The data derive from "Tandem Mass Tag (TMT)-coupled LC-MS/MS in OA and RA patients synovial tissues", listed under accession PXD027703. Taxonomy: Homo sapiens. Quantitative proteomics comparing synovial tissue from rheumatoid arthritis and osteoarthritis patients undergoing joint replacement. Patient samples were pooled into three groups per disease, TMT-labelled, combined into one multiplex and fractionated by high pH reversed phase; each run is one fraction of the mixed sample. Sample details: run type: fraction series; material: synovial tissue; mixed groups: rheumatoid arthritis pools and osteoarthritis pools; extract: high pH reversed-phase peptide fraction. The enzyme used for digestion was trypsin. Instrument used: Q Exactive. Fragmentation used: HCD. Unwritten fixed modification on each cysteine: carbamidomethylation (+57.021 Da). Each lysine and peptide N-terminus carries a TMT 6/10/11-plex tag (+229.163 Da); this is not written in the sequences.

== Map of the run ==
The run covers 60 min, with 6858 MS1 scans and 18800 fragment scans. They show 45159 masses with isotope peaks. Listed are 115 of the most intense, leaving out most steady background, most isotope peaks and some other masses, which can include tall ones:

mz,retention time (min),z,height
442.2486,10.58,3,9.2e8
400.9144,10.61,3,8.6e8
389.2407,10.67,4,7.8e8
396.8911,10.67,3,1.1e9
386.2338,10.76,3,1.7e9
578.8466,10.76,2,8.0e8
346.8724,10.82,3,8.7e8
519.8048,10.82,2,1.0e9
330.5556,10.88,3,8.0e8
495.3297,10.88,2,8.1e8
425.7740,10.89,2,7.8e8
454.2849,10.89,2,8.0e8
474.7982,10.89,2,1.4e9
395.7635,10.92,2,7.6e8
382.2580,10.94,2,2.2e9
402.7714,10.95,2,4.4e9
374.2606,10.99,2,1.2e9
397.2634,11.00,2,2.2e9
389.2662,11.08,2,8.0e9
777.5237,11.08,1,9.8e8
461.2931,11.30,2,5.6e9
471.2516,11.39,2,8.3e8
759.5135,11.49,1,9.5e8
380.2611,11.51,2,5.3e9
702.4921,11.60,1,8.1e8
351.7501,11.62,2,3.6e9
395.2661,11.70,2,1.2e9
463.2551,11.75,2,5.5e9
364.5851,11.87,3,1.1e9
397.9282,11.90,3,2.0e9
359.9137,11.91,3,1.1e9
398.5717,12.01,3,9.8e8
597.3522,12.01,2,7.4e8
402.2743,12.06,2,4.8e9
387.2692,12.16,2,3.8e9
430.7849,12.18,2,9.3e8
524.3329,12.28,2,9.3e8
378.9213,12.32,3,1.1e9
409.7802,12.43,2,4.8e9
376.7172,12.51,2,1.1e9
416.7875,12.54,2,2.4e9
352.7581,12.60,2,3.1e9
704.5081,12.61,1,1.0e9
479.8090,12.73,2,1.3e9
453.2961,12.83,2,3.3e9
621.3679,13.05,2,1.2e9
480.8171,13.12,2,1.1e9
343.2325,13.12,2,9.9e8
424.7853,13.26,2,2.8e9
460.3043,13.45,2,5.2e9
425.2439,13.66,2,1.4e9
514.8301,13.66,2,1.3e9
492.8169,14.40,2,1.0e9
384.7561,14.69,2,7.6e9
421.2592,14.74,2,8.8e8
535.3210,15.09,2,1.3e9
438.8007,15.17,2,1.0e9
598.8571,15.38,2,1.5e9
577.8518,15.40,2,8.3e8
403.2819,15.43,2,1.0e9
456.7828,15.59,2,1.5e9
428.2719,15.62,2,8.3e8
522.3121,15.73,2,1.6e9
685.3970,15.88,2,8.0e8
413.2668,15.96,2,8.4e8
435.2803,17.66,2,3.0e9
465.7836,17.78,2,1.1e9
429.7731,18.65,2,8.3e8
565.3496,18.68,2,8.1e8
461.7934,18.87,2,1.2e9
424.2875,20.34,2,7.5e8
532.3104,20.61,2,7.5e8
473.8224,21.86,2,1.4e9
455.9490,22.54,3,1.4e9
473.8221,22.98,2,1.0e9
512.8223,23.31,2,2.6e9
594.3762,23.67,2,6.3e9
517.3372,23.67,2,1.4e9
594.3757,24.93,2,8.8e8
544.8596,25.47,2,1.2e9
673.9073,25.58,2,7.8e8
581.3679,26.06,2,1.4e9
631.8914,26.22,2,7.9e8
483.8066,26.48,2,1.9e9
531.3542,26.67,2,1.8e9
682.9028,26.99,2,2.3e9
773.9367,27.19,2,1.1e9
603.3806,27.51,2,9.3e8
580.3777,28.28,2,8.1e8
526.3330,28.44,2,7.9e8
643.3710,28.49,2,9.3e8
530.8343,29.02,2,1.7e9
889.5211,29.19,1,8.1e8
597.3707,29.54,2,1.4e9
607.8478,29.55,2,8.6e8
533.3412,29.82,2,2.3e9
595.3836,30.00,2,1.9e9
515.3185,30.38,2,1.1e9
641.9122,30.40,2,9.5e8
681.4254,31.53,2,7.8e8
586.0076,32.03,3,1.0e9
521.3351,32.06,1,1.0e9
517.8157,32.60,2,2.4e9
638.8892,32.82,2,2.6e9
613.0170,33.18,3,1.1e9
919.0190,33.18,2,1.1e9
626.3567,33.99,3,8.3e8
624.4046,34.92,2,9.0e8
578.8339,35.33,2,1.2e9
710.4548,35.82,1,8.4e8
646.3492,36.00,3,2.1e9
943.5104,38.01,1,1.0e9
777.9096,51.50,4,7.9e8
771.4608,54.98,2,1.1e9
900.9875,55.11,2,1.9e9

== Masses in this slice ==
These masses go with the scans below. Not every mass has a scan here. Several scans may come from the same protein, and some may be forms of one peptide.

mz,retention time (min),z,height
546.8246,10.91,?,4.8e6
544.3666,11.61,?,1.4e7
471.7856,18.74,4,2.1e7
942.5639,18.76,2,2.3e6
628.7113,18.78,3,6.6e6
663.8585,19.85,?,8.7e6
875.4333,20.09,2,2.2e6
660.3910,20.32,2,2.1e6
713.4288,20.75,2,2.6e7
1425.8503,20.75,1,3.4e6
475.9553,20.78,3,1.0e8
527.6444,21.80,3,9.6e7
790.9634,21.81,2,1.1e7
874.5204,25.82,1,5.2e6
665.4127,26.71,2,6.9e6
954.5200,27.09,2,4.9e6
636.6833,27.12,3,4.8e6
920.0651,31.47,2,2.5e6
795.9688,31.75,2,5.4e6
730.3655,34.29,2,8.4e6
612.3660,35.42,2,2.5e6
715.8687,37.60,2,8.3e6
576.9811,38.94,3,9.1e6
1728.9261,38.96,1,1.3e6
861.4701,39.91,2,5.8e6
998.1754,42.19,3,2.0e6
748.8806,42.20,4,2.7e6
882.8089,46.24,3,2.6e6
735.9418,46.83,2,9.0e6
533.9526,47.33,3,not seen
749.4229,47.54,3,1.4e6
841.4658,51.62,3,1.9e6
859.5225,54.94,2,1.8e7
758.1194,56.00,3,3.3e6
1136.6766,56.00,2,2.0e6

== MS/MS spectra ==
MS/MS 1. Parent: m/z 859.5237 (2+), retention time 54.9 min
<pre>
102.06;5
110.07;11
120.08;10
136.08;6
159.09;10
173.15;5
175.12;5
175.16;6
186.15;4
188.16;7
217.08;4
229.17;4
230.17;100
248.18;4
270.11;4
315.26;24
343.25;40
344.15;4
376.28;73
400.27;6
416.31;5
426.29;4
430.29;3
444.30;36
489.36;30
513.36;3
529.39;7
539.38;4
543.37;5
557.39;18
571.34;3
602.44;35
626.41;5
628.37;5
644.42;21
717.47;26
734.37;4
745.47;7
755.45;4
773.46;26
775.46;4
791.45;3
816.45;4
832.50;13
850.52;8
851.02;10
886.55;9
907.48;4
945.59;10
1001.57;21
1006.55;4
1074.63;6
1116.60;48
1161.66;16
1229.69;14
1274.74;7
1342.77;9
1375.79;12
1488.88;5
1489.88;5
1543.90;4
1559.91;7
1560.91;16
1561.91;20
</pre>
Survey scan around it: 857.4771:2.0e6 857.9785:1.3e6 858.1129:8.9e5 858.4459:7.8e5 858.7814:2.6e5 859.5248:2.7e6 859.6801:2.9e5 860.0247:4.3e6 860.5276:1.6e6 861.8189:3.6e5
Likeliest peptide: LTLSELDDIIK
Confidence in the match: 0.99
Source protein: Laminin subunit alpha-4 (LAMA4, Q16363)
Peak identities: 376.28 -> y1, 489.36 -> y2, 602.44 -> y3, 717.47 -> y4, 832.50 -> y5, 945.59 -> y6, 1074.63 -> y7, 1161.66 -> y8, 1274.74 -> y9, 1375.79 -> y10, 343.25 -> b1, 444.30 -> b2, 557.39 -> b3, 644.42 -> b4, 773.46 -> b5, 886.55 -> b6, 1001.57 -> b7, 1116.60 -> b8, 1229.69 -> b9, 1342.77 -> b10, 426.29 -> b2-H2O, 539.38 -> b3-H2O, 626.41 -> b4-H2O, 755.45 -> b5-H2O, 315.26 -> a1, 416.31 -> a2, 529.39 -> a3, 745.47 -> a5, 850.52 -> p-H2O^2+, 217.08 -> int SE, 344.15 -> int LDD, 102.06 -> E immonium, 230.17 -> tag ion, 851.02 -> p-H2O^2+ isotope

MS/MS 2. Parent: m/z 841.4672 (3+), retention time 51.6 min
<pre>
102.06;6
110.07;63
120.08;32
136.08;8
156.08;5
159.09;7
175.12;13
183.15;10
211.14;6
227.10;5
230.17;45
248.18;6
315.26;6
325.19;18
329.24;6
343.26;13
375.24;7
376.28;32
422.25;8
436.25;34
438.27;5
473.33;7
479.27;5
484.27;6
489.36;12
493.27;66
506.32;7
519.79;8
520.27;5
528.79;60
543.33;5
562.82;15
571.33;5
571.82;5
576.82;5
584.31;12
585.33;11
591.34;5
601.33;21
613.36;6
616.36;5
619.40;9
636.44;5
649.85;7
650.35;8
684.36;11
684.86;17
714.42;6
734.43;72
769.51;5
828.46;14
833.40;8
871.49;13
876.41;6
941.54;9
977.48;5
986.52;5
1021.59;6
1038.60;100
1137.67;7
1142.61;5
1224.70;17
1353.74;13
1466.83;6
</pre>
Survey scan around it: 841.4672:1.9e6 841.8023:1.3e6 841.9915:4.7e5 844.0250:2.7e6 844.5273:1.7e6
Likeliest peptide: LYLDHNALESVPLNLPESLR
Confidence in the match: 0.99
Source protein: Mimecan (OGN, P20774)
Peak identities: 175.12 -> y1, 375.24 -> y3, 601.33 -> y5, 714.42 -> y6, 828.46 -> y7, 941.54 -> y8, 1038.60 -> y9, 1137.67 -> y10, 1224.70 -> y11, 1353.74 -> y12, 1466.83 -> y13, 343.26 -> b1, 506.32 -> b2, 619.40 -> b3, 734.43 -> b4, 871.49 -> b5, 436.25 -> b5^2+, 493.27 -> b6^2+, 528.79 -> b7^2+, 585.33 -> b8^2+, 649.85 -> b9^2+, 584.31 -> y5-NH3, 484.27 -> b6-H2O^2+, 576.82 -> b8-NH3^2+, 684.36 -> b10-H2O^2+, 684.86 -> b10-NH3^2+, 315.26 -> a1, 183.15 -> int PL-CO, 211.14 -> int PL, 227.10 -> int PE, 325.19 -> int PLN, 438.27 -> int PLNL, 102.06 -> E immonium, 110.07 -> H immonium, 136.08 -> Y immonium, 230.17 -> tag ion, 650.35 -> b9^2+ isotope

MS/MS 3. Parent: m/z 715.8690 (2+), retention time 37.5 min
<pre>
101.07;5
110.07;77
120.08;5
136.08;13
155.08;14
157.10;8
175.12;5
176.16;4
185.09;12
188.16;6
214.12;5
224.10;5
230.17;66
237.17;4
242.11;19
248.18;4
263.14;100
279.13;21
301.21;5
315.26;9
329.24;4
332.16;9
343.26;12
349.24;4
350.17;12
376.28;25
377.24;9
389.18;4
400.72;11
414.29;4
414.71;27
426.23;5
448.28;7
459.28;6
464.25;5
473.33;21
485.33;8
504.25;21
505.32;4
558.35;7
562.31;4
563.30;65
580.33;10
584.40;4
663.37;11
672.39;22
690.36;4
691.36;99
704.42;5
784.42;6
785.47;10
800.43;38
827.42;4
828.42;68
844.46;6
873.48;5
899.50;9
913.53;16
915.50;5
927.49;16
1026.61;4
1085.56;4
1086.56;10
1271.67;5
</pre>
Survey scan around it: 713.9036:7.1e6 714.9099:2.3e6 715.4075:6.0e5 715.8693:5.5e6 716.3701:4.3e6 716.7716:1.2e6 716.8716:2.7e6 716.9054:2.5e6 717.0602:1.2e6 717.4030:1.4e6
Likeliest peptide: FADQHVPGSPF
Confidence in the match: 0.99
Source protein: Filamin-A (FLNA, P21333)
Peak identities: 263.14 -> y2, 350.17 -> y3, 504.25 -> y5, 377.24 -> b1, 448.28 -> b2, 563.30 -> b3, 691.36 -> b4, 828.42 -> b5, 414.71 -> b5^2+, 927.49 -> b6, 464.25 -> b6^2+, 332.16 -> y3-H2O, 389.18 -> y4-H2O, 349.24 -> a1, 663.37 -> a4, 800.43 -> a5, 899.50 -> a6, 155.08 -> int PG, 157.10 -> int SP-CO, 185.09 -> int SP, 224.10 -> int PGS-H2O, 242.11 -> int PGS, 101.07 -> Q immonium, 110.07 -> H immonium, 120.08 -> F immonium, 230.17 -> tag ion

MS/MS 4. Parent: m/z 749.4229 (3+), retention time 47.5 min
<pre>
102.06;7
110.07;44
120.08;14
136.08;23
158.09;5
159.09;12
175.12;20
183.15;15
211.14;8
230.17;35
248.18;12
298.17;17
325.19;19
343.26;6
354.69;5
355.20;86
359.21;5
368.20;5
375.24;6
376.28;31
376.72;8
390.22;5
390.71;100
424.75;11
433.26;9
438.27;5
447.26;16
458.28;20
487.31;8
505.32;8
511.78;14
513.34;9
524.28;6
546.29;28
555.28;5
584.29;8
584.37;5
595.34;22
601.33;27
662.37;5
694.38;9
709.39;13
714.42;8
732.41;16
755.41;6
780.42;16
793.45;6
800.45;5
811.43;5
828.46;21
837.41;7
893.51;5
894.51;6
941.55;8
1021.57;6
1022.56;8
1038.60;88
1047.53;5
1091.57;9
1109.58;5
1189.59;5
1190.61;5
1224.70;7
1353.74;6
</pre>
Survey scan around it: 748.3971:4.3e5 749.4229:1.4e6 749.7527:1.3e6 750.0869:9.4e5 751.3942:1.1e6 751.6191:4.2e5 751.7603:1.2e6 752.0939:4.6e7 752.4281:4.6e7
Compared with scan 2, the neutral mass is about 276.13 Da lighter. Recurring here: that scan's y3, y5, y6, y7, y8, y9, y11 and y12. Moved by the same mass, divided by the ion's charge: scan 2's b5^2+ to 298.17 (b3^2+ here), b6^2+ to 355.20 (b4^2+ here), b7^2+ to 390.71 (b5^2+ here), b8^2+ to 447.26 (b6^2+ here), b9^2+ to 511.78 (b7^2+ here).
Likeliest peptide: LDHNALESVPLNLPESLR
Confidence in the match: 0.90
Source protein: Mimecan (OGN, P20774)
Peak identities: 175.12 -> y1, 375.24 -> y3, 601.33 -> y5, 714.42 -> y6, 828.46 -> y7, 941.55 -> y8, 1038.60 -> y9, 1224.70 -> y11, 1353.74 -> y12, 343.26 -> b1, 458.28 -> b2, 595.34 -> b3, 298.17 -> b3^2+, 709.39 -> b4, 355.20 -> b4^2+, 780.42 -> b5, 390.71 -> b5^2+, 893.51 -> b6, 447.26 -> b6^2+, 1022.56 -> b7, 511.78 -> b7^2+, 1109.58 -> b8, 158.09 -> y1-NH3, 811.43 -> y7-NH3, 1021.57 -> y9-NH3, 1091.57 -> b8-H2O, 546.29 -> b8-H2O^2+, 183.15 -> int PL-CO, 211.14 -> int PL, 325.19 -> int PLN, 438.27 -> int PLNL, 102.06 -> E immonium, 110.07 -> H immonium, 230.17 -> tag ion

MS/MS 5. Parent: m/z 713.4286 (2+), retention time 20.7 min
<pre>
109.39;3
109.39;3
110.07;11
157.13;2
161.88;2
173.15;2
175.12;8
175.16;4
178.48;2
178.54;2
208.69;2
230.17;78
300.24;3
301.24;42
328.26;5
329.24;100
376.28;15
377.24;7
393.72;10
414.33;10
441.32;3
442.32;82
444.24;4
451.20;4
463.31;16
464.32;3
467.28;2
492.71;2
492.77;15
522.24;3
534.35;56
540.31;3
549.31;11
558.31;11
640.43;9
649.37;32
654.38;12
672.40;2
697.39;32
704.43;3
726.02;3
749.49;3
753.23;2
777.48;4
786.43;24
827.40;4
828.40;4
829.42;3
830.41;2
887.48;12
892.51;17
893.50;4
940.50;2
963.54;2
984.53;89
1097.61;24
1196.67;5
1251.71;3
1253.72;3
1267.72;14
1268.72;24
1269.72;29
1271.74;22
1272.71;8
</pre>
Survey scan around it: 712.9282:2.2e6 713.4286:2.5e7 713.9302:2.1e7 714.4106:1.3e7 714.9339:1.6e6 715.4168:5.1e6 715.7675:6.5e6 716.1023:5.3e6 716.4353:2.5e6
Likeliest peptide: VLPTHDASK
Confidence in the match: 0.99
Source protein: Filamin-A (FLNA, P21333)
Peak identities: 376.28 -> y1, 463.31 -> y2, 534.35 -> y3, 649.37 -> y4, 786.43 -> y5, 393.72 -> y5^2+, 887.48 -> y6, 444.24 -> y6^2+, 984.53 -> y7, 492.77 -> y7^2+, 1097.61 -> y8, 549.31 -> y8^2+, 329.24 -> b1, 442.32 -> b2, 640.43 -> b4, 892.51 -> b6, 963.54 -> b7, 540.31 -> y8-H2O^2+, 301.24 -> a1, 414.33 -> a2, 704.43 -> p-H2O^2+, 451.20 -> int PTHD, 110.07 -> H immonium, 230.17 -> tag ion

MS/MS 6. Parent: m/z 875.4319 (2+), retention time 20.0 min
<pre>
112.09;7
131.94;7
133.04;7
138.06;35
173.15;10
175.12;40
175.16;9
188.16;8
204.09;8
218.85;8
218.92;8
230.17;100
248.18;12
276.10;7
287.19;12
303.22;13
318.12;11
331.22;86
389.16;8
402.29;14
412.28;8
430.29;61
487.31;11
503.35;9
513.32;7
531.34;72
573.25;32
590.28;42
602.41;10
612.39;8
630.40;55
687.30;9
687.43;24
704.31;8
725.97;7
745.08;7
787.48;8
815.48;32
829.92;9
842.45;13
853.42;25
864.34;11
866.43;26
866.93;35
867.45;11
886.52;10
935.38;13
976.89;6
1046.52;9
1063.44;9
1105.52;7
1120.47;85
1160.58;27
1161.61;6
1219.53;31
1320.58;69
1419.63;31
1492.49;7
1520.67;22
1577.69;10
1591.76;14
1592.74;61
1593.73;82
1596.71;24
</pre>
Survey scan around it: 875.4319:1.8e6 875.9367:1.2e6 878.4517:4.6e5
Likeliest peptide: TVTVGQACNPSACR
Confidence in the match: 0.99
Source protein: Filamin-A (FLNA, P21333)
Peak identities: 175.12 -> y1, 590.28 -> y5, 704.31 -> y6, 864.34 -> y7, 935.38 -> y8, 1063.44 -> y9, 1120.47 -> y10, 1219.53 -> y11, 1320.58 -> y12, 1419.63 -> y13, 331.22 -> b1, 430.29 -> b2, 531.34 -> b3, 630.40 -> b4, 687.43 -> b5, 815.48 -> b6, 886.52 -> b7, 1160.58 -> b9, 318.12 -> y2-NH3, 389.16 -> y3-NH3, 573.25 -> y5-NH3, 412.28 -> b2-H2O, 513.32 -> b3-H2O, 612.39 -> b4-H2O, 303.22 -> a1, 402.29 -> a2, 503.35 -> a3, 602.41 -> a4, 866.43 -> p-H2O^2+, 866.93 -> p-NH3^2+, 112.09 -> R-NH3 immonium, 133.04 -> C(cam) immonium, 230.17 -> tag ion

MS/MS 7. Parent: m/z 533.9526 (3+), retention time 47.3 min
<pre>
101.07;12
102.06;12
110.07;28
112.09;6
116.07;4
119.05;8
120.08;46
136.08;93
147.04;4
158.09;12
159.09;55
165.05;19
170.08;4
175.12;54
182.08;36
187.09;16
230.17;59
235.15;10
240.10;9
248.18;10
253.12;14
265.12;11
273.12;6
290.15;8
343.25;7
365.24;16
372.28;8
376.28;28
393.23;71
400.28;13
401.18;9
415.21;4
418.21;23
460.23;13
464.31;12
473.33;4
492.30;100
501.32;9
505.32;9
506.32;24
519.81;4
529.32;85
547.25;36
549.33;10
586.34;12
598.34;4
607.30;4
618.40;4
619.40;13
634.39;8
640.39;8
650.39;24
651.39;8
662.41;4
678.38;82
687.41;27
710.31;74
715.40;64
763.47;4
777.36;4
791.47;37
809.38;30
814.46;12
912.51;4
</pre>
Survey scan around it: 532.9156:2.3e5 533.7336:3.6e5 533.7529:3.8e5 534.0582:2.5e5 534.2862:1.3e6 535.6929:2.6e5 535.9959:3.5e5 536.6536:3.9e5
Likeliest peptide: YVWLVYEQDR
Confidence in the match: 0.99
Source protein: Phosphatidylethanolamine-binding protein 1 (PEBP1, P30086)
Peak identities: 175.12 -> y1, 290.15 -> y2, 418.21 -> y3, 547.25 -> y4, 710.31 -> y5, 809.38 -> y6, 393.23 -> b1, 492.30 -> b2, 678.38 -> b3, 791.47 -> b4, 158.09 -> y1-NH3, 273.12 -> y2-NH3, 401.18 -> y3-NH3, 265.12 -> y4-H2O^2+, 365.24 -> a1, 464.31 -> a2, 650.39 -> a3, 101.07 -> Q immonium, 102.06 -> E immonium, 112.09 -> R-NH3 immonium, 136.08 -> Y immonium, 159.09 -> W immonium, 230.17 -> tag ion

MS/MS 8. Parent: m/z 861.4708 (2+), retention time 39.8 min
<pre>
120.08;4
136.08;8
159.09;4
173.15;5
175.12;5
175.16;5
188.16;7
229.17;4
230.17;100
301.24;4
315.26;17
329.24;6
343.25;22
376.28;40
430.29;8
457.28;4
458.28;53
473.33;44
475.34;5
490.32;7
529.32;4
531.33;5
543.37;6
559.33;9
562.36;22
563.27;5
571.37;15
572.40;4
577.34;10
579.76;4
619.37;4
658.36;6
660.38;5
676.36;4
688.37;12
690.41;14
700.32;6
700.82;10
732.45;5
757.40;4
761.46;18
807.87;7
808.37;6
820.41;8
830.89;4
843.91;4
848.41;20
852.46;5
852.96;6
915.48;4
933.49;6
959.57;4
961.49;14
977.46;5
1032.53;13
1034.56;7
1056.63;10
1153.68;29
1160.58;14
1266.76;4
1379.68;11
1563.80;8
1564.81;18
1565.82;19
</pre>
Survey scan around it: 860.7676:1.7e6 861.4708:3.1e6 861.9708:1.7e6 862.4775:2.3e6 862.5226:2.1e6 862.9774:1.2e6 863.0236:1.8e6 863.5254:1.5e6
Likeliest peptide: ISEECIAQWK
Confidence in the match: 0.99
Source protein: Tyrosine--tRNA ligase, cytoplasmic (YARS1, P54577)
Peak identities: 376.28 -> y1, 562.36 -> y2, 690.41 -> y3, 761.46 -> y4, 1034.56 -> y6, 1379.68 -> y9, 343.25 -> b1, 430.29 -> b2, 559.33 -> b3, 688.37 -> b4, 848.41 -> b5, 961.49 -> b6, 1032.53 -> b7, 1160.58 -> b8, 315.26 -> a1, 531.33 -> a3, 820.41 -> a5, 933.49 -> a6, 852.46 -> p-H2O^2+, 852.96 -> p-NH3^2+, 159.09 -> W immonium, 230.17 -> tag ion

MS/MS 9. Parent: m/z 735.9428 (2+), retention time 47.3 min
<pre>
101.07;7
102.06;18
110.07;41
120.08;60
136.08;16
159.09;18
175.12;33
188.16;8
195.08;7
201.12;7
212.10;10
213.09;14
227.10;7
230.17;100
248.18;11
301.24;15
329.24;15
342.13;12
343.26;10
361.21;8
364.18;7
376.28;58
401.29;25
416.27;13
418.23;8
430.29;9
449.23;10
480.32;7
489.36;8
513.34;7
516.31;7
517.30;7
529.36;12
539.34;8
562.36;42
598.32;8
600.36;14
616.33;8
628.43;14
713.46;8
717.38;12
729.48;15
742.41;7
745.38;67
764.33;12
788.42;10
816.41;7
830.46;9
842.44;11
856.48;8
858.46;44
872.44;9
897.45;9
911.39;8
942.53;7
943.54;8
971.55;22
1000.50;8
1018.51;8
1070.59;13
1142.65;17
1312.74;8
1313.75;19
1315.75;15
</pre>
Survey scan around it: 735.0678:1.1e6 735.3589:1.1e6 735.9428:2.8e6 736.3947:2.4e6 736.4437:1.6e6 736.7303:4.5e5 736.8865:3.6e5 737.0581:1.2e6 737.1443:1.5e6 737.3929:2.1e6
Likeliest peptide: VSIVTPEDILR
Confidence in the match: 0.99
Source protein: Ubiquitin carboxyl-terminal hydrolase 14 (USP14, P54578)
Peak identities: 175.12 -> y1, 401.29 -> y3, 516.31 -> y4, 742.41 -> y6, 942.53 -> y8, 1142.65 -> y10, 329.24 -> b1, 416.27 -> b2, 529.36 -> b3, 628.43 -> b4, 729.48 -> b5, 1070.59 -> b8, 301.24 -> a1, 102.06 -> E immonium, 230.17 -> tag ion, 943.54 -> y8 isotope

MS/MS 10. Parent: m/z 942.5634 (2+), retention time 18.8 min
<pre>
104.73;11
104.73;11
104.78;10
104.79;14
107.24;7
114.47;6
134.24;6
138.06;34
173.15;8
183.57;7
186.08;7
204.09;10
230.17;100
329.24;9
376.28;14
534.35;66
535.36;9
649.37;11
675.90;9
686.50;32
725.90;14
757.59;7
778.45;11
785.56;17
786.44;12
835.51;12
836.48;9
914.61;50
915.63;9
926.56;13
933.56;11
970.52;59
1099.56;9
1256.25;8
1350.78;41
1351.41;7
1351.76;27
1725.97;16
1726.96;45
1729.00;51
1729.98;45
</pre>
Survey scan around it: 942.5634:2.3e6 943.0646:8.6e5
Likeliest peptide: VKVEPSHDASK
Confidence in the match: 0.99
Source protein: Filamin-A (FLNA, P21333)
Peak identities: 376.28 -> y1, 534.35 -> y3, 649.37 -> y4, 786.44 -> y5, 970.52 -> y7, 1099.56 -> y8, 778.45 -> y10^2+, 329.24 -> b1, 686.50 -> b2, 785.56 -> b3, 914.61 -> b4, 1350.78 -> b8, 675.90 -> b8^2+, 933.56 -> p-H2O^2+, 230.17 -> tag ion

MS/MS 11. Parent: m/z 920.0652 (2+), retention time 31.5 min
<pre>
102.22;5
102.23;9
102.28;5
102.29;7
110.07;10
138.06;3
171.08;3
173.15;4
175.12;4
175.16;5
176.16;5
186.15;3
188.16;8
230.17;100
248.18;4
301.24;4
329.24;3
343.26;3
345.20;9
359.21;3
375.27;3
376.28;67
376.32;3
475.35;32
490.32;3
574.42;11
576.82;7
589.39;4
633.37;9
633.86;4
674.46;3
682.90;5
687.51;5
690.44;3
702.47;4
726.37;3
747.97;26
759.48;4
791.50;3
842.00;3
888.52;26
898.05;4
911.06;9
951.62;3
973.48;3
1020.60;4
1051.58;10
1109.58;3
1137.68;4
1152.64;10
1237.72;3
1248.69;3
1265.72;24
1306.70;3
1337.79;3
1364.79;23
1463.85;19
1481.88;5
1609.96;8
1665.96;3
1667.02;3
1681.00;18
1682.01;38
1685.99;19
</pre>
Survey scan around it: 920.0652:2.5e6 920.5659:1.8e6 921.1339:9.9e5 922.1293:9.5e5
Likeliest peptide: DKGEYTLVVK
Confidence in the match: 0.99
Source protein: Filamin-A (FLNA, P21333)
Peak identities: 376.28 -> y1, 475.35 -> y2, 574.42 -> y3, 687.51 -> y4, 951.62 -> y6, 1137.68 -> y8, 747.97 -> y9^2+, 345.20 -> b1, 702.47 -> b2, 759.48 -> b3, 888.52 -> b4, 1051.58 -> b5, 1152.64 -> b6, 576.82 -> b6^2+, 1265.72 -> b7, 633.37 -> b7^2+, 1364.79 -> b8, 682.90 -> b8^2+, 1463.85 -> b9, 1248.69 -> b7-NH3, 674.46 -> a2, 1237.72 -> a7, 911.06 -> p-H2O^2+, 230.17 -> tag ion

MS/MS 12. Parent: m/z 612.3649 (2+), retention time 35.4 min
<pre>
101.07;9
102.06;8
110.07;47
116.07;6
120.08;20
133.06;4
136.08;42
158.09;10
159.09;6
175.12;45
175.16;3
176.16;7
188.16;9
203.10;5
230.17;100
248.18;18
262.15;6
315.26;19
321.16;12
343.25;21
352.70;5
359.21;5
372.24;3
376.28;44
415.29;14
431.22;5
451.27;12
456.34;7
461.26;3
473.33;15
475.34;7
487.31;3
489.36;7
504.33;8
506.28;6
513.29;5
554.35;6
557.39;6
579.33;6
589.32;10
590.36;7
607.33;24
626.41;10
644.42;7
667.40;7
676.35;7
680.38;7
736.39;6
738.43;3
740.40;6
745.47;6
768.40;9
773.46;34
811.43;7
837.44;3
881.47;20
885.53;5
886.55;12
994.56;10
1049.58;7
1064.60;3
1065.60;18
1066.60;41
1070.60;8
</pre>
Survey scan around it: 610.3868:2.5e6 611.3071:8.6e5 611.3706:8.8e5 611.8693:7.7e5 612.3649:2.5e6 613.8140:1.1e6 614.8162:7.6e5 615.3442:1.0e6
Likeliest peptide: IITSELYR
Confidence in the match: 0.99
Source protein: Translation initiation factor eIF2B subunit epsilon (EIF2B5, Q13144)
Peak identities: 175.12 -> y1, 451.27 -> y3, 768.40 -> y6, 881.47 -> y7, 343.25 -> b1, 456.34 -> b2, 557.39 -> b3, 644.42 -> b4, 773.46 -> b5, 886.55 -> b6, 158.09 -> y1-NH3, 321.16 -> y2-NH3, 626.41 -> b4-H2O, 315.26 -> a1, 745.47 -> a5, 431.22 -> int ITSE, 102.06 -> E immonium, 136.08 -> Y immonium, 230.17 -> tag ion

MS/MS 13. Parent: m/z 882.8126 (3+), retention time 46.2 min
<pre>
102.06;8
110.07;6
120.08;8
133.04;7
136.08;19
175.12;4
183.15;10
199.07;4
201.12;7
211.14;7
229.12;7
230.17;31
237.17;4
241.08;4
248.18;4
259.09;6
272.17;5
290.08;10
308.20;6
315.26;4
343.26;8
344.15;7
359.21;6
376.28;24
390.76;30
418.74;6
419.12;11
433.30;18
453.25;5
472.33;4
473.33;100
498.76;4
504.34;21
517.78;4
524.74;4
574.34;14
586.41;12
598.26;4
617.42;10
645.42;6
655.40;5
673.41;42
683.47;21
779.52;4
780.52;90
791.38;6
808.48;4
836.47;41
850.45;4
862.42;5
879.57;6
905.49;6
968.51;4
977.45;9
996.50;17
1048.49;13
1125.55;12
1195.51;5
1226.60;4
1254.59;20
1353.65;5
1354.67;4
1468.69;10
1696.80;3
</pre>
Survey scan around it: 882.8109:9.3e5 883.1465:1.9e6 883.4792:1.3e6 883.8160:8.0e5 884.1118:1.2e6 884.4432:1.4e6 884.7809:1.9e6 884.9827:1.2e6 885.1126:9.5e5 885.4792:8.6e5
Likeliest peptide: LSGSVYCEEVDIDAVPPLPK
Confidence in the match: 0.99
Source protein: Mimecan (OGN, P20774)
Peak identities: 376.28 -> y1, 473.33 -> y2, 237.17 -> y2^2+, 586.41 -> y3, 683.47 -> y4, 780.52 -> y5, 390.76 -> y5^2+, 343.26 -> b1, 574.34 -> b4, 673.41 -> b5, 836.47 -> b6, 996.50 -> b7, 1125.55 -> b8, 1254.59 -> b9, 1353.65 -> b10, 1468.69 -> b11, 1696.80 -> b13, 655.40 -> b5-H2O, 315.26 -> a1, 645.42 -> a5, 808.48 -> a6, 968.51 -> a7, 1226.60 -> a9, 183.15 -> int PL-CO, 201.12 -> int EV-CO, 211.14 -> int PL, 229.12 -> int EV, 241.08 -> int EE-H2O, 259.09 -> int EE, 290.08 -> int CE, 308.20 -> int PPL, 344.15 -> int EVD, 419.12 -> int CEE, 102.06 -> E immonium, 133.04 -> C(cam) immonium, 136.08 -> Y immonium, 230.17 -> tag ion

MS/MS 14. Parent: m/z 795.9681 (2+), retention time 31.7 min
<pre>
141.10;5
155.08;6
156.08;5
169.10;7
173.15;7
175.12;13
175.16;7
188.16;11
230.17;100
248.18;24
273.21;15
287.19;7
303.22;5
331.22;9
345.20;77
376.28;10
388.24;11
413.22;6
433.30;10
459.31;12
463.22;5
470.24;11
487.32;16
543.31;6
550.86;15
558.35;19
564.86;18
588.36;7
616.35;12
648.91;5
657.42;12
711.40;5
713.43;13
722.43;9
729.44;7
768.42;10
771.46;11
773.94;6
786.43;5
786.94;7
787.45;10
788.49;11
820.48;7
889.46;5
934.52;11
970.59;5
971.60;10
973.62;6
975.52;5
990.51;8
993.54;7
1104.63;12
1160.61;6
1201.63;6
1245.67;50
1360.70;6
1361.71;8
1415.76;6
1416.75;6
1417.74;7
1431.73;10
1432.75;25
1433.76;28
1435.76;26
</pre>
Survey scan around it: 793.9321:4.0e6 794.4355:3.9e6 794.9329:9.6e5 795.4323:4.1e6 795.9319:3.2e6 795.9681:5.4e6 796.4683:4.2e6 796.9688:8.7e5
Likeliest peptide: TGVAVNKPAEF
Confidence in the match: 0.99
Source protein: Filamin-A (FLNA, P21333)
Peak identities: 463.22 -> y4, 820.48 -> y5, 934.52 -> y6, 1104.63 -> y8, 331.22 -> b1, 388.24 -> b2, 558.35 -> b4, 657.42 -> b5, 771.46 -> b6, 564.86 -> b7^2+, 648.91 -> b9^2+, 713.43 -> b10^2+, 303.22 -> a1, 459.31 -> a3, 787.45 -> p-NH3^2+, 230.17 -> tag ion

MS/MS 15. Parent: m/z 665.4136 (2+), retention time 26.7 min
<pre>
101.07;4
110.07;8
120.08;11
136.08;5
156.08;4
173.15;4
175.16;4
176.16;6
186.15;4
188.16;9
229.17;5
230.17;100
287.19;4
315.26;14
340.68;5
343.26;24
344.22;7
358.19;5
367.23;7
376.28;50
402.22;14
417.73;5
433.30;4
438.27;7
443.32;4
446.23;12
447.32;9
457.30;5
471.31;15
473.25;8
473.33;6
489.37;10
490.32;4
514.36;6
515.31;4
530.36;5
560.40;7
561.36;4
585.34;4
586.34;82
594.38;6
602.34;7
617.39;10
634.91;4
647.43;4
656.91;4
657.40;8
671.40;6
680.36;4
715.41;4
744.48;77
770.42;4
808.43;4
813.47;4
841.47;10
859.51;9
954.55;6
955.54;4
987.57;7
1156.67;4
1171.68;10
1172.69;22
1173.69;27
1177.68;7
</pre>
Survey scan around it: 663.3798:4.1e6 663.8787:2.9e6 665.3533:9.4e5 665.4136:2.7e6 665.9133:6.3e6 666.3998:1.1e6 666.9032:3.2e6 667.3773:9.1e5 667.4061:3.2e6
Likeliest peptide: LQDPSAIK
Confidence in the match: 0.99
Source protein: Tumor necrosis factor alpha-induced protein 2 (TNFAIP2, Q03169)
Peak identities: 376.28 -> y1, 489.37 -> y2, 560.40 -> y3, 647.43 -> y4, 744.48 -> y5, 859.51 -> y6, 987.57 -> y7, 343.26 -> b1, 471.31 -> b2, 586.34 -> b3, 770.42 -> b5, 841.47 -> b6, 954.55 -> b7, 315.26 -> a1, 443.32 -> a2, 813.47 -> a6, 656.91 -> p-NH3^2+, 101.07 -> Q immonium, 230.17 -> tag ion

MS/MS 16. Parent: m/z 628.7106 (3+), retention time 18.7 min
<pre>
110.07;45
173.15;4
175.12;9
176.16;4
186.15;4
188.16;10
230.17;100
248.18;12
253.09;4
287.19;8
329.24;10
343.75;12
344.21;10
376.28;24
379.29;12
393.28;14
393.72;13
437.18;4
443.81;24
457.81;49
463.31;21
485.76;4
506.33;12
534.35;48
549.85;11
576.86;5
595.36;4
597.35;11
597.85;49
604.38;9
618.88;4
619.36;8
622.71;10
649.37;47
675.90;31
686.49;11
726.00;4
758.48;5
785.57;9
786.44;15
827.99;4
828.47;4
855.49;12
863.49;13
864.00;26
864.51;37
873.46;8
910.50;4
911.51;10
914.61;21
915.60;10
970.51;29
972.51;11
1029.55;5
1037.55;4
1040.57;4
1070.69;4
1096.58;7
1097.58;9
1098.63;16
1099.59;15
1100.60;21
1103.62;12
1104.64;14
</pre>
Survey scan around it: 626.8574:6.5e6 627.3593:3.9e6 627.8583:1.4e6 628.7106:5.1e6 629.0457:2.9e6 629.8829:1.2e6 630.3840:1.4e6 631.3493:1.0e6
Same neutral mass as scan 10, in a different charge state and at about the same time. Shared peaks include scan 10's b3, b4, b8^2+, y1, y3, y4, y5 and y7.
Likeliest peptide: VKVEPSHDASK
Confidence in the match: 0.99
Source protein: Filamin-A (FLNA, P21333)
Peak identities: 376.28 -> y1, 463.31 -> y2, 534.35 -> y3, 649.37 -> y4, 786.44 -> y5, 393.72 -> y5^2+, 873.46 -> y6, 970.51 -> y7, 485.76 -> y7^2+, 329.24 -> b1, 686.49 -> b2, 343.75 -> b2^2+, 785.57 -> b3, 393.28 -> b3^2+, 914.61 -> b4, 457.81 -> b4^2+, 506.33 -> b5^2+, 549.85 -> b6^2+, 675.90 -> b8^2+, 622.71 -> p-H2O^3+, 253.09 -> int HD, 437.18 -> int PSHD, 110.07 -> H immonium, 230.17 -> tag ion

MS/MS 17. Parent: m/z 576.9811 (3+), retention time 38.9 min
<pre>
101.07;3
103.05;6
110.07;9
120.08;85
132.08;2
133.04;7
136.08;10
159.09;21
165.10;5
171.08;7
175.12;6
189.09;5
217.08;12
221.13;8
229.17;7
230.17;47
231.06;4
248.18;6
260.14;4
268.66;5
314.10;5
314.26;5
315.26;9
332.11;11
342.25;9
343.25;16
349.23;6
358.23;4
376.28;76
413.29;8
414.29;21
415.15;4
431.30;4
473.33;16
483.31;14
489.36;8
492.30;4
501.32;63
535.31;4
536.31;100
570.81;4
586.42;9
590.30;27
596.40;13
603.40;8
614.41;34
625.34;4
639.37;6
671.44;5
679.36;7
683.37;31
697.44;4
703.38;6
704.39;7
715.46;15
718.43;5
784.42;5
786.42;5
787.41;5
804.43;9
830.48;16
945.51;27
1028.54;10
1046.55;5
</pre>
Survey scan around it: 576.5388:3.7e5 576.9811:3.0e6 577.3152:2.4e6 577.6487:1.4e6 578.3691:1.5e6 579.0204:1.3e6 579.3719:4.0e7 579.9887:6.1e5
Likeliest peptide: IASITDDTFCK
Confidence in the match: 0.99
Source protein: Mimecan (OGN, P20774)
Peak identities: 376.28 -> y1, 536.31 -> y2, 268.66 -> y2^2+, 683.37 -> y3, 784.42 -> y4, 343.25 -> b1, 414.29 -> b2, 501.32 -> b3, 614.41 -> b4, 715.46 -> b5, 830.48 -> b6, 945.51 -> b7, 260.14 -> y2-NH3^2+, 483.31 -> b3-H2O, 596.40 -> b4-H2O, 697.44 -> b5-H2O, 1028.54 -> b8-H2O, 315.26 -> a1, 473.33 -> a3, 189.09 -> int TD-CO, 217.08 -> int TD, 231.06 -> int DD, 314.10 -> int TDD-H2O, 332.11 -> int TDD, 120.08 -> F immonium, 133.04 -> C(cam) immonium, 230.17 -> tag ion

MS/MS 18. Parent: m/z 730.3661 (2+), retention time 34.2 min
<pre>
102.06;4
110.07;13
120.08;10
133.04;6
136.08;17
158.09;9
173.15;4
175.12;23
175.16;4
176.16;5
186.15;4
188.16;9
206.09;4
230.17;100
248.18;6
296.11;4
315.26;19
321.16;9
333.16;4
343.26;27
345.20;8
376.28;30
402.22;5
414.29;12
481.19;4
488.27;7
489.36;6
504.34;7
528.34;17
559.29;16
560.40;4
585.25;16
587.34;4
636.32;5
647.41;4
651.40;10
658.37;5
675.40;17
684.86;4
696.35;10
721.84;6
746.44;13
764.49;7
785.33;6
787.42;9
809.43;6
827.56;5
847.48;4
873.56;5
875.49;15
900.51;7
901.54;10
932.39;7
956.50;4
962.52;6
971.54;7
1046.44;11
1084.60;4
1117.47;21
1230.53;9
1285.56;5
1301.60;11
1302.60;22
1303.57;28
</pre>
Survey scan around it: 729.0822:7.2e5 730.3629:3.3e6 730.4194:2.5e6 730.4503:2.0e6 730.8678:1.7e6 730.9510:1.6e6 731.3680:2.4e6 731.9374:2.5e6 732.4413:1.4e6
Likeliest peptide: LANFAESCYR
Confidence in the match: 0.99
Source protein: Laminin subunit alpha-4 (LAMA4, Q16363)
Peak identities: 175.12 -> y1, 585.25 -> y4, 785.33 -> y6, 932.39 -> y7, 1046.44 -> y8, 1117.47 -> y9, 343.26 -> b1, 414.29 -> b2, 528.34 -> b3, 675.40 -> b4, 746.44 -> b5, 875.49 -> b6, 962.52 -> b7, 158.09 -> y1-NH3, 321.16 -> y2-NH3, 481.19 -> y3-NH3, 658.37 -> b4-NH3, 315.26 -> a1, 647.41 -> a4, 847.48 -> a6, 333.16 -> int ANF, 102.06 -> E immonium, 120.08 -> F immonium, 133.04 -> C(cam) immonium, 136.08 -> Y immonium, 230.17 -> tag ion

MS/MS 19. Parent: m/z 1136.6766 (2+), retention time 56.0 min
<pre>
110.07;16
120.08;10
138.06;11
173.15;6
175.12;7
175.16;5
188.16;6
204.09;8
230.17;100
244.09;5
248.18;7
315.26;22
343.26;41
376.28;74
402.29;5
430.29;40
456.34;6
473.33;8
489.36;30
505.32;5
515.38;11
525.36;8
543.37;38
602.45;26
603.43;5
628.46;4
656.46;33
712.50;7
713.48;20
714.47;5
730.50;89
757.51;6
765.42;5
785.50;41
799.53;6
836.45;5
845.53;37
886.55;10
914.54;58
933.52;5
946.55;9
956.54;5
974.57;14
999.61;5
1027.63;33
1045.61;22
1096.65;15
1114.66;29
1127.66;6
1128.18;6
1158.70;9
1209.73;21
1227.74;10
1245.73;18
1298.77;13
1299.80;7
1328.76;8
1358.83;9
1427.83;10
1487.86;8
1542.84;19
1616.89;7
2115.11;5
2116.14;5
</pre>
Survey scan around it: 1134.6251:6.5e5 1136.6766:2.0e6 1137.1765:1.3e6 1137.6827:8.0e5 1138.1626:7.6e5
Likeliest peptide: LSLLEELSLAEN[Deamidated]QLLK
Confidence in the match: 0.99
Source protein: Mimecan (OGN, P20774)
Peak identities: 376.28 -> y1, 489.36 -> y2, 602.45 -> y3, 730.50 -> y4, 845.53 -> y5, 974.57 -> y6, 1045.61 -> y7, 1158.70 -> y8, 1245.73 -> y9, 1487.86 -> y11, 1616.89 -> y12, 343.26 -> b1, 430.29 -> b2, 543.37 -> b3, 656.46 -> b4, 785.50 -> b5, 914.54 -> b6, 1027.63 -> b7, 1114.66 -> b8, 1227.74 -> b9, 1298.77 -> b10, 1427.83 -> b11, 1542.84 -> b12, 712.50 -> y4-H2O, 713.48 -> y4-NH3, 525.36 -> b3-H2O, 1096.65 -> b8-H2O, 1209.73 -> b9-H2O, 315.26 -> a1, 402.29 -> a2, 515.38 -> a3, 628.46 -> a4, 886.55 -> a6, 1127.66 -> p-H2O^2+, 244.09 -> int N[Deamidated]Q, 230.17 -> tag ion

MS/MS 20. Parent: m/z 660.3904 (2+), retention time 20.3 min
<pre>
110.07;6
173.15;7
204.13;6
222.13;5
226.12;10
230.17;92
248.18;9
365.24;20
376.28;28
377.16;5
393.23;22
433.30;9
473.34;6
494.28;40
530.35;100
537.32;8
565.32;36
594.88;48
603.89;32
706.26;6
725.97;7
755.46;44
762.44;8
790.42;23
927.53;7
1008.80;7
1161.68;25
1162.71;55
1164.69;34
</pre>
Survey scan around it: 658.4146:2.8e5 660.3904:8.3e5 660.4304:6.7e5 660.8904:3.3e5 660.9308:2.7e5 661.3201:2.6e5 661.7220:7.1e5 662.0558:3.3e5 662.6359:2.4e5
Likeliest peptide: YTAPQPGK
Confidence in the match: 0.99
Source protein: Filamin-A (FLNA, P21333)
Peak identities: 376.28 -> y1, 433.30 -> y2, 530.35 -> y3, 755.46 -> y5, 927.53 -> y7, 393.23 -> b1, 494.28 -> b2, 565.32 -> b3, 790.42 -> b5, 365.24 -> a1, 537.32 -> a3, 226.12 -> int PQ, 230.17 -> tag ion

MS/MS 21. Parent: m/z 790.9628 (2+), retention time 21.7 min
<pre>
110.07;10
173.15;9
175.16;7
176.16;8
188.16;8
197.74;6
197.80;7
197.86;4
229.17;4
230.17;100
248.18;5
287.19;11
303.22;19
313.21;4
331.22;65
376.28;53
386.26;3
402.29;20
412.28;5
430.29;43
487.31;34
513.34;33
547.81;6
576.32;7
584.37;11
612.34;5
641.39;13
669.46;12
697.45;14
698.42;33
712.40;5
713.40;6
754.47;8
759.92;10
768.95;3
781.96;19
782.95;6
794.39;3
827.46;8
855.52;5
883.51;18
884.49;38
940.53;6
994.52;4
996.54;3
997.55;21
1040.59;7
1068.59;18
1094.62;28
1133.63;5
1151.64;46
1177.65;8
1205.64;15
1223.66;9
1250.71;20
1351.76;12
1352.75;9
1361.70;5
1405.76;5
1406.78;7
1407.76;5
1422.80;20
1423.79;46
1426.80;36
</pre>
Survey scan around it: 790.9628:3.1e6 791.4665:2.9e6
Likeliest peptide: TVGPLGEGGAHK
Confidence in the match: 0.99
Source protein: Filamin-A (FLNA, P21333) (or a close relative)
Peak identities: 376.28 -> y1, 513.34 -> y2, 641.39 -> y4, 698.42 -> y5, 827.46 -> y6, 884.49 -> y7, 1094.62 -> y9, 547.81 -> y9^2+, 1151.64 -> y10, 576.32 -> y10^2+, 1250.71 -> y11, 331.22 -> b1, 430.29 -> b2, 487.31 -> b3, 697.45 -> b5, 754.47 -> b6, 883.51 -> b7, 940.53 -> b8, 997.55 -> b9, 1068.59 -> b10, 1205.64 -> b11, 1133.63 -> y10-H2O, 412.28 -> b2-H2O, 303.22 -> a1, 402.29 -> a2, 669.46 -> a5, 855.52 -> a7, 1040.59 -> a10, 781.96 -> p-H2O^2+, 110.07 -> H immonium, 230.17 -> tag ion

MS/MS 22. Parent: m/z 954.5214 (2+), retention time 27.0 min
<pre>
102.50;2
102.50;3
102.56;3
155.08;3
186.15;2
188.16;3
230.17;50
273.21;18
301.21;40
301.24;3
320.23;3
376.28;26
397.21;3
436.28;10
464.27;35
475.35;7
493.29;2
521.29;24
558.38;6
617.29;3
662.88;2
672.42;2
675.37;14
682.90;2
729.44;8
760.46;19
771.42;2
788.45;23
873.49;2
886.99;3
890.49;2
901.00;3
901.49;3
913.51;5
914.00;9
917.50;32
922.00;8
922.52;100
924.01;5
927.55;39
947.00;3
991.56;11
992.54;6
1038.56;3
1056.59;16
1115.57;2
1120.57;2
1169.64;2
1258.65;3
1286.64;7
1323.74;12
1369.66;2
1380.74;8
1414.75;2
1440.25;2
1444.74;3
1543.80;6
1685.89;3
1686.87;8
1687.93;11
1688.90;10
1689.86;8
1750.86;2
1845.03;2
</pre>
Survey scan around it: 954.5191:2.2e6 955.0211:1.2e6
Likeliest peptide: AYGPGIEPTGNM[Oxidation]VK
Confidence in the match: 0.99
Source protein: Filamin-A (FLNA, P21333)
Peak identities: 376.28 -> y1, 475.35 -> y2, 991.56 -> y7, 1120.57 -> y8, 301.21 -> b1, 464.27 -> b2, 521.29 -> b3, 675.37 -> b5, 788.45 -> b6, 917.50 -> b7, 1286.64 -> b11, 558.38 -> y3-CH4SO, 672.42 -> y4-CH4SO, 729.44 -> y5-CH4SO, 927.55 -> y7-CH4SO, 1056.59 -> y8-CH4SO, 273.21 -> a1, 436.28 -> a2, 493.29 -> a3, 760.46 -> a6, 922.52 -> p-CH4SO^2+, 230.17 -> tag ion

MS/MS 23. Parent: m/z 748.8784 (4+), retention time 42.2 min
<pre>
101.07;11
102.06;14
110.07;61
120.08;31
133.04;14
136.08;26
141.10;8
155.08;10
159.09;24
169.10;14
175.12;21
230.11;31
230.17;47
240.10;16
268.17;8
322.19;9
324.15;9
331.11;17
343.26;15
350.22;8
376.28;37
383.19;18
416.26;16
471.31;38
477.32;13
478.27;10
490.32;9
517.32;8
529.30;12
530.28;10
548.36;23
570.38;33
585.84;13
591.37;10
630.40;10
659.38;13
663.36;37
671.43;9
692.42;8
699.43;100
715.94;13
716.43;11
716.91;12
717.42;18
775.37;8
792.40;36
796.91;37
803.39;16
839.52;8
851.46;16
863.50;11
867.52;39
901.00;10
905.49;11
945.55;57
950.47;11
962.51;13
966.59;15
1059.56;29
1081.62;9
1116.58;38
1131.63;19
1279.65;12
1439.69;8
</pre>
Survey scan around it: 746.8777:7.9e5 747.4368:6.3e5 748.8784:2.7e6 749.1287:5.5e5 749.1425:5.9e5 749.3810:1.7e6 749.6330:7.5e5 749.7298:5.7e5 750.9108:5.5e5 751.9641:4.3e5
Likeliest peptide: LQVEPAVDTSGVQCYGPGIEGQGVFR
Confidence in the match: 0.90
Source protein: Filamin-A (FLNA, P21333)
Peak identities: 175.12 -> y1, 322.19 -> y2, 478.27 -> y4, 663.36 -> y6, 792.40 -> y7, 905.49 -> y8, 962.51 -> y9, 1059.56 -> y10, 530.28 -> y10^2+, 1116.58 -> y11, 1279.65 -> y12, 1439.69 -> y13, 343.26 -> b1, 471.31 -> b2, 570.38 -> b3, 699.43 -> b4, 867.52 -> b6, 966.59 -> b7, 1081.62 -> b8, 775.37 -> y7-NH3, 671.43 -> a4, 839.52 -> a6, 141.10 -> int PA-CO, 155.08 -> int GP, 169.10 -> int PA, 268.17 -> int PAV, 383.19 -> int PAVD, 101.07 -> Q immonium, 102.06 -> E immonium, 120.08 -> F immonium, 133.04 -> C(cam) immonium, 136.08 -> Y immonium, 230.17 -> tag ion

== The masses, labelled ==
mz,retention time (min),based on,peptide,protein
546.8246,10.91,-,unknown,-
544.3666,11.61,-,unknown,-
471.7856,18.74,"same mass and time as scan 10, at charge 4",VKVEPSHDASK,FLNA
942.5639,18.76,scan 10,VKVEPSHDASK,FLNA
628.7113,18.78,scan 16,VKVEPSHDASK,FLNA
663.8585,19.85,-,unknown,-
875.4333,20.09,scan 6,TVTVGQACNPSACR,FLNA
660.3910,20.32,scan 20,YTAPQPGK,FLNA
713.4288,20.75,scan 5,VLPTHDASK,FLNA
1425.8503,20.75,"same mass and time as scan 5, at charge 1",VLPTHDASK,FLNA
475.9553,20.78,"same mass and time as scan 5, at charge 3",VLPTHDASK,FLNA
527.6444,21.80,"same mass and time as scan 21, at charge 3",TVGPLGEGGAHK,FLNA (or a close relative)
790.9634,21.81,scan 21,TVGPLGEGGAHK,FLNA (or a close relative)
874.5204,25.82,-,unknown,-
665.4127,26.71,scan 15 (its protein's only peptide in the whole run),LQDPSAIK,TNFAIP2 (rests on one peptide)
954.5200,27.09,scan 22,AYGPGIEPTGNM[Oxidation]VK,FLNA
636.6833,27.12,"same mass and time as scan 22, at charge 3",AYGPGIEPTGNM[Oxidation]VK,FLNA
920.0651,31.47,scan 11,DKGEYTLVVK,FLNA
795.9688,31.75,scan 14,TGVAVNKPAEF,FLNA
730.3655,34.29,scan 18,LANFAESCYR,LAMA4
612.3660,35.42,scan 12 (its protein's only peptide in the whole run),IITSELYR,EIF2B5 (rests on one peptide)
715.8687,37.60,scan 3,FADQHVPGSPF,FLNA
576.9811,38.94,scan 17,IASITDDTFCK,OGN
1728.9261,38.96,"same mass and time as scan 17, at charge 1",IASITDDTFCK,OGN
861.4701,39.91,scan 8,ISEECIAQWK,YARS1
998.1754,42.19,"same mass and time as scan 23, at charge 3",LQVEPAVDTSGVQCYGPGIEGQGVFR,FLNA
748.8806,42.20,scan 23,LQVEPAVDTSGVQCYGPGIEGQGVFR,FLNA
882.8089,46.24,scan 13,LSGSVYCEEVDIDAVPPLPK,OGN
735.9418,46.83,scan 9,VSIVTPEDILR,USP14
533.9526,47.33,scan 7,YVWLVYEQDR,PEBP1
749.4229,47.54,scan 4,LDHNALESVPLNLPESLR,OGN
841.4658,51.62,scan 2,LYLDHNALESVPLNLPESLR,OGN
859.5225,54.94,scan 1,LTLSELDDIIK,LAMA4
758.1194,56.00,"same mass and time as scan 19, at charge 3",LSLLEELSLAEN[Deamidated]QLLK,OGN
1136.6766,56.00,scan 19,LSLLEELSLAEN[Deamidated]QLLK,OGN

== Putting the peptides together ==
- Scans 1 and 18: 2 peptides of Laminin subunit alpha-4 (LAMA4, Q16363). These scans cover residues 139-148 and 546-556 of its 1823 residues.
- Scans 2, 4, 13, 17 and 19: 5 peptides of Mimecan (OGN, P20774). These scans cover residues 100-119, 166-181, 218-237 and 246-256 of its 298 residues.
- Scans 3, 5, 6, 10, 11, 14, 16, 20, 21, 22 and 23: 10 peptides of Filamin-A (FLNA, P21333). These scans cover residues 286-299, 471-484, 685-695, 864-874, 1247-1272, 1539-1547, 1712-1719, 2120-2130, 2229-2240 and 2622-2631 of its 2647 residues. 1 of the peptides could also come from a close relative.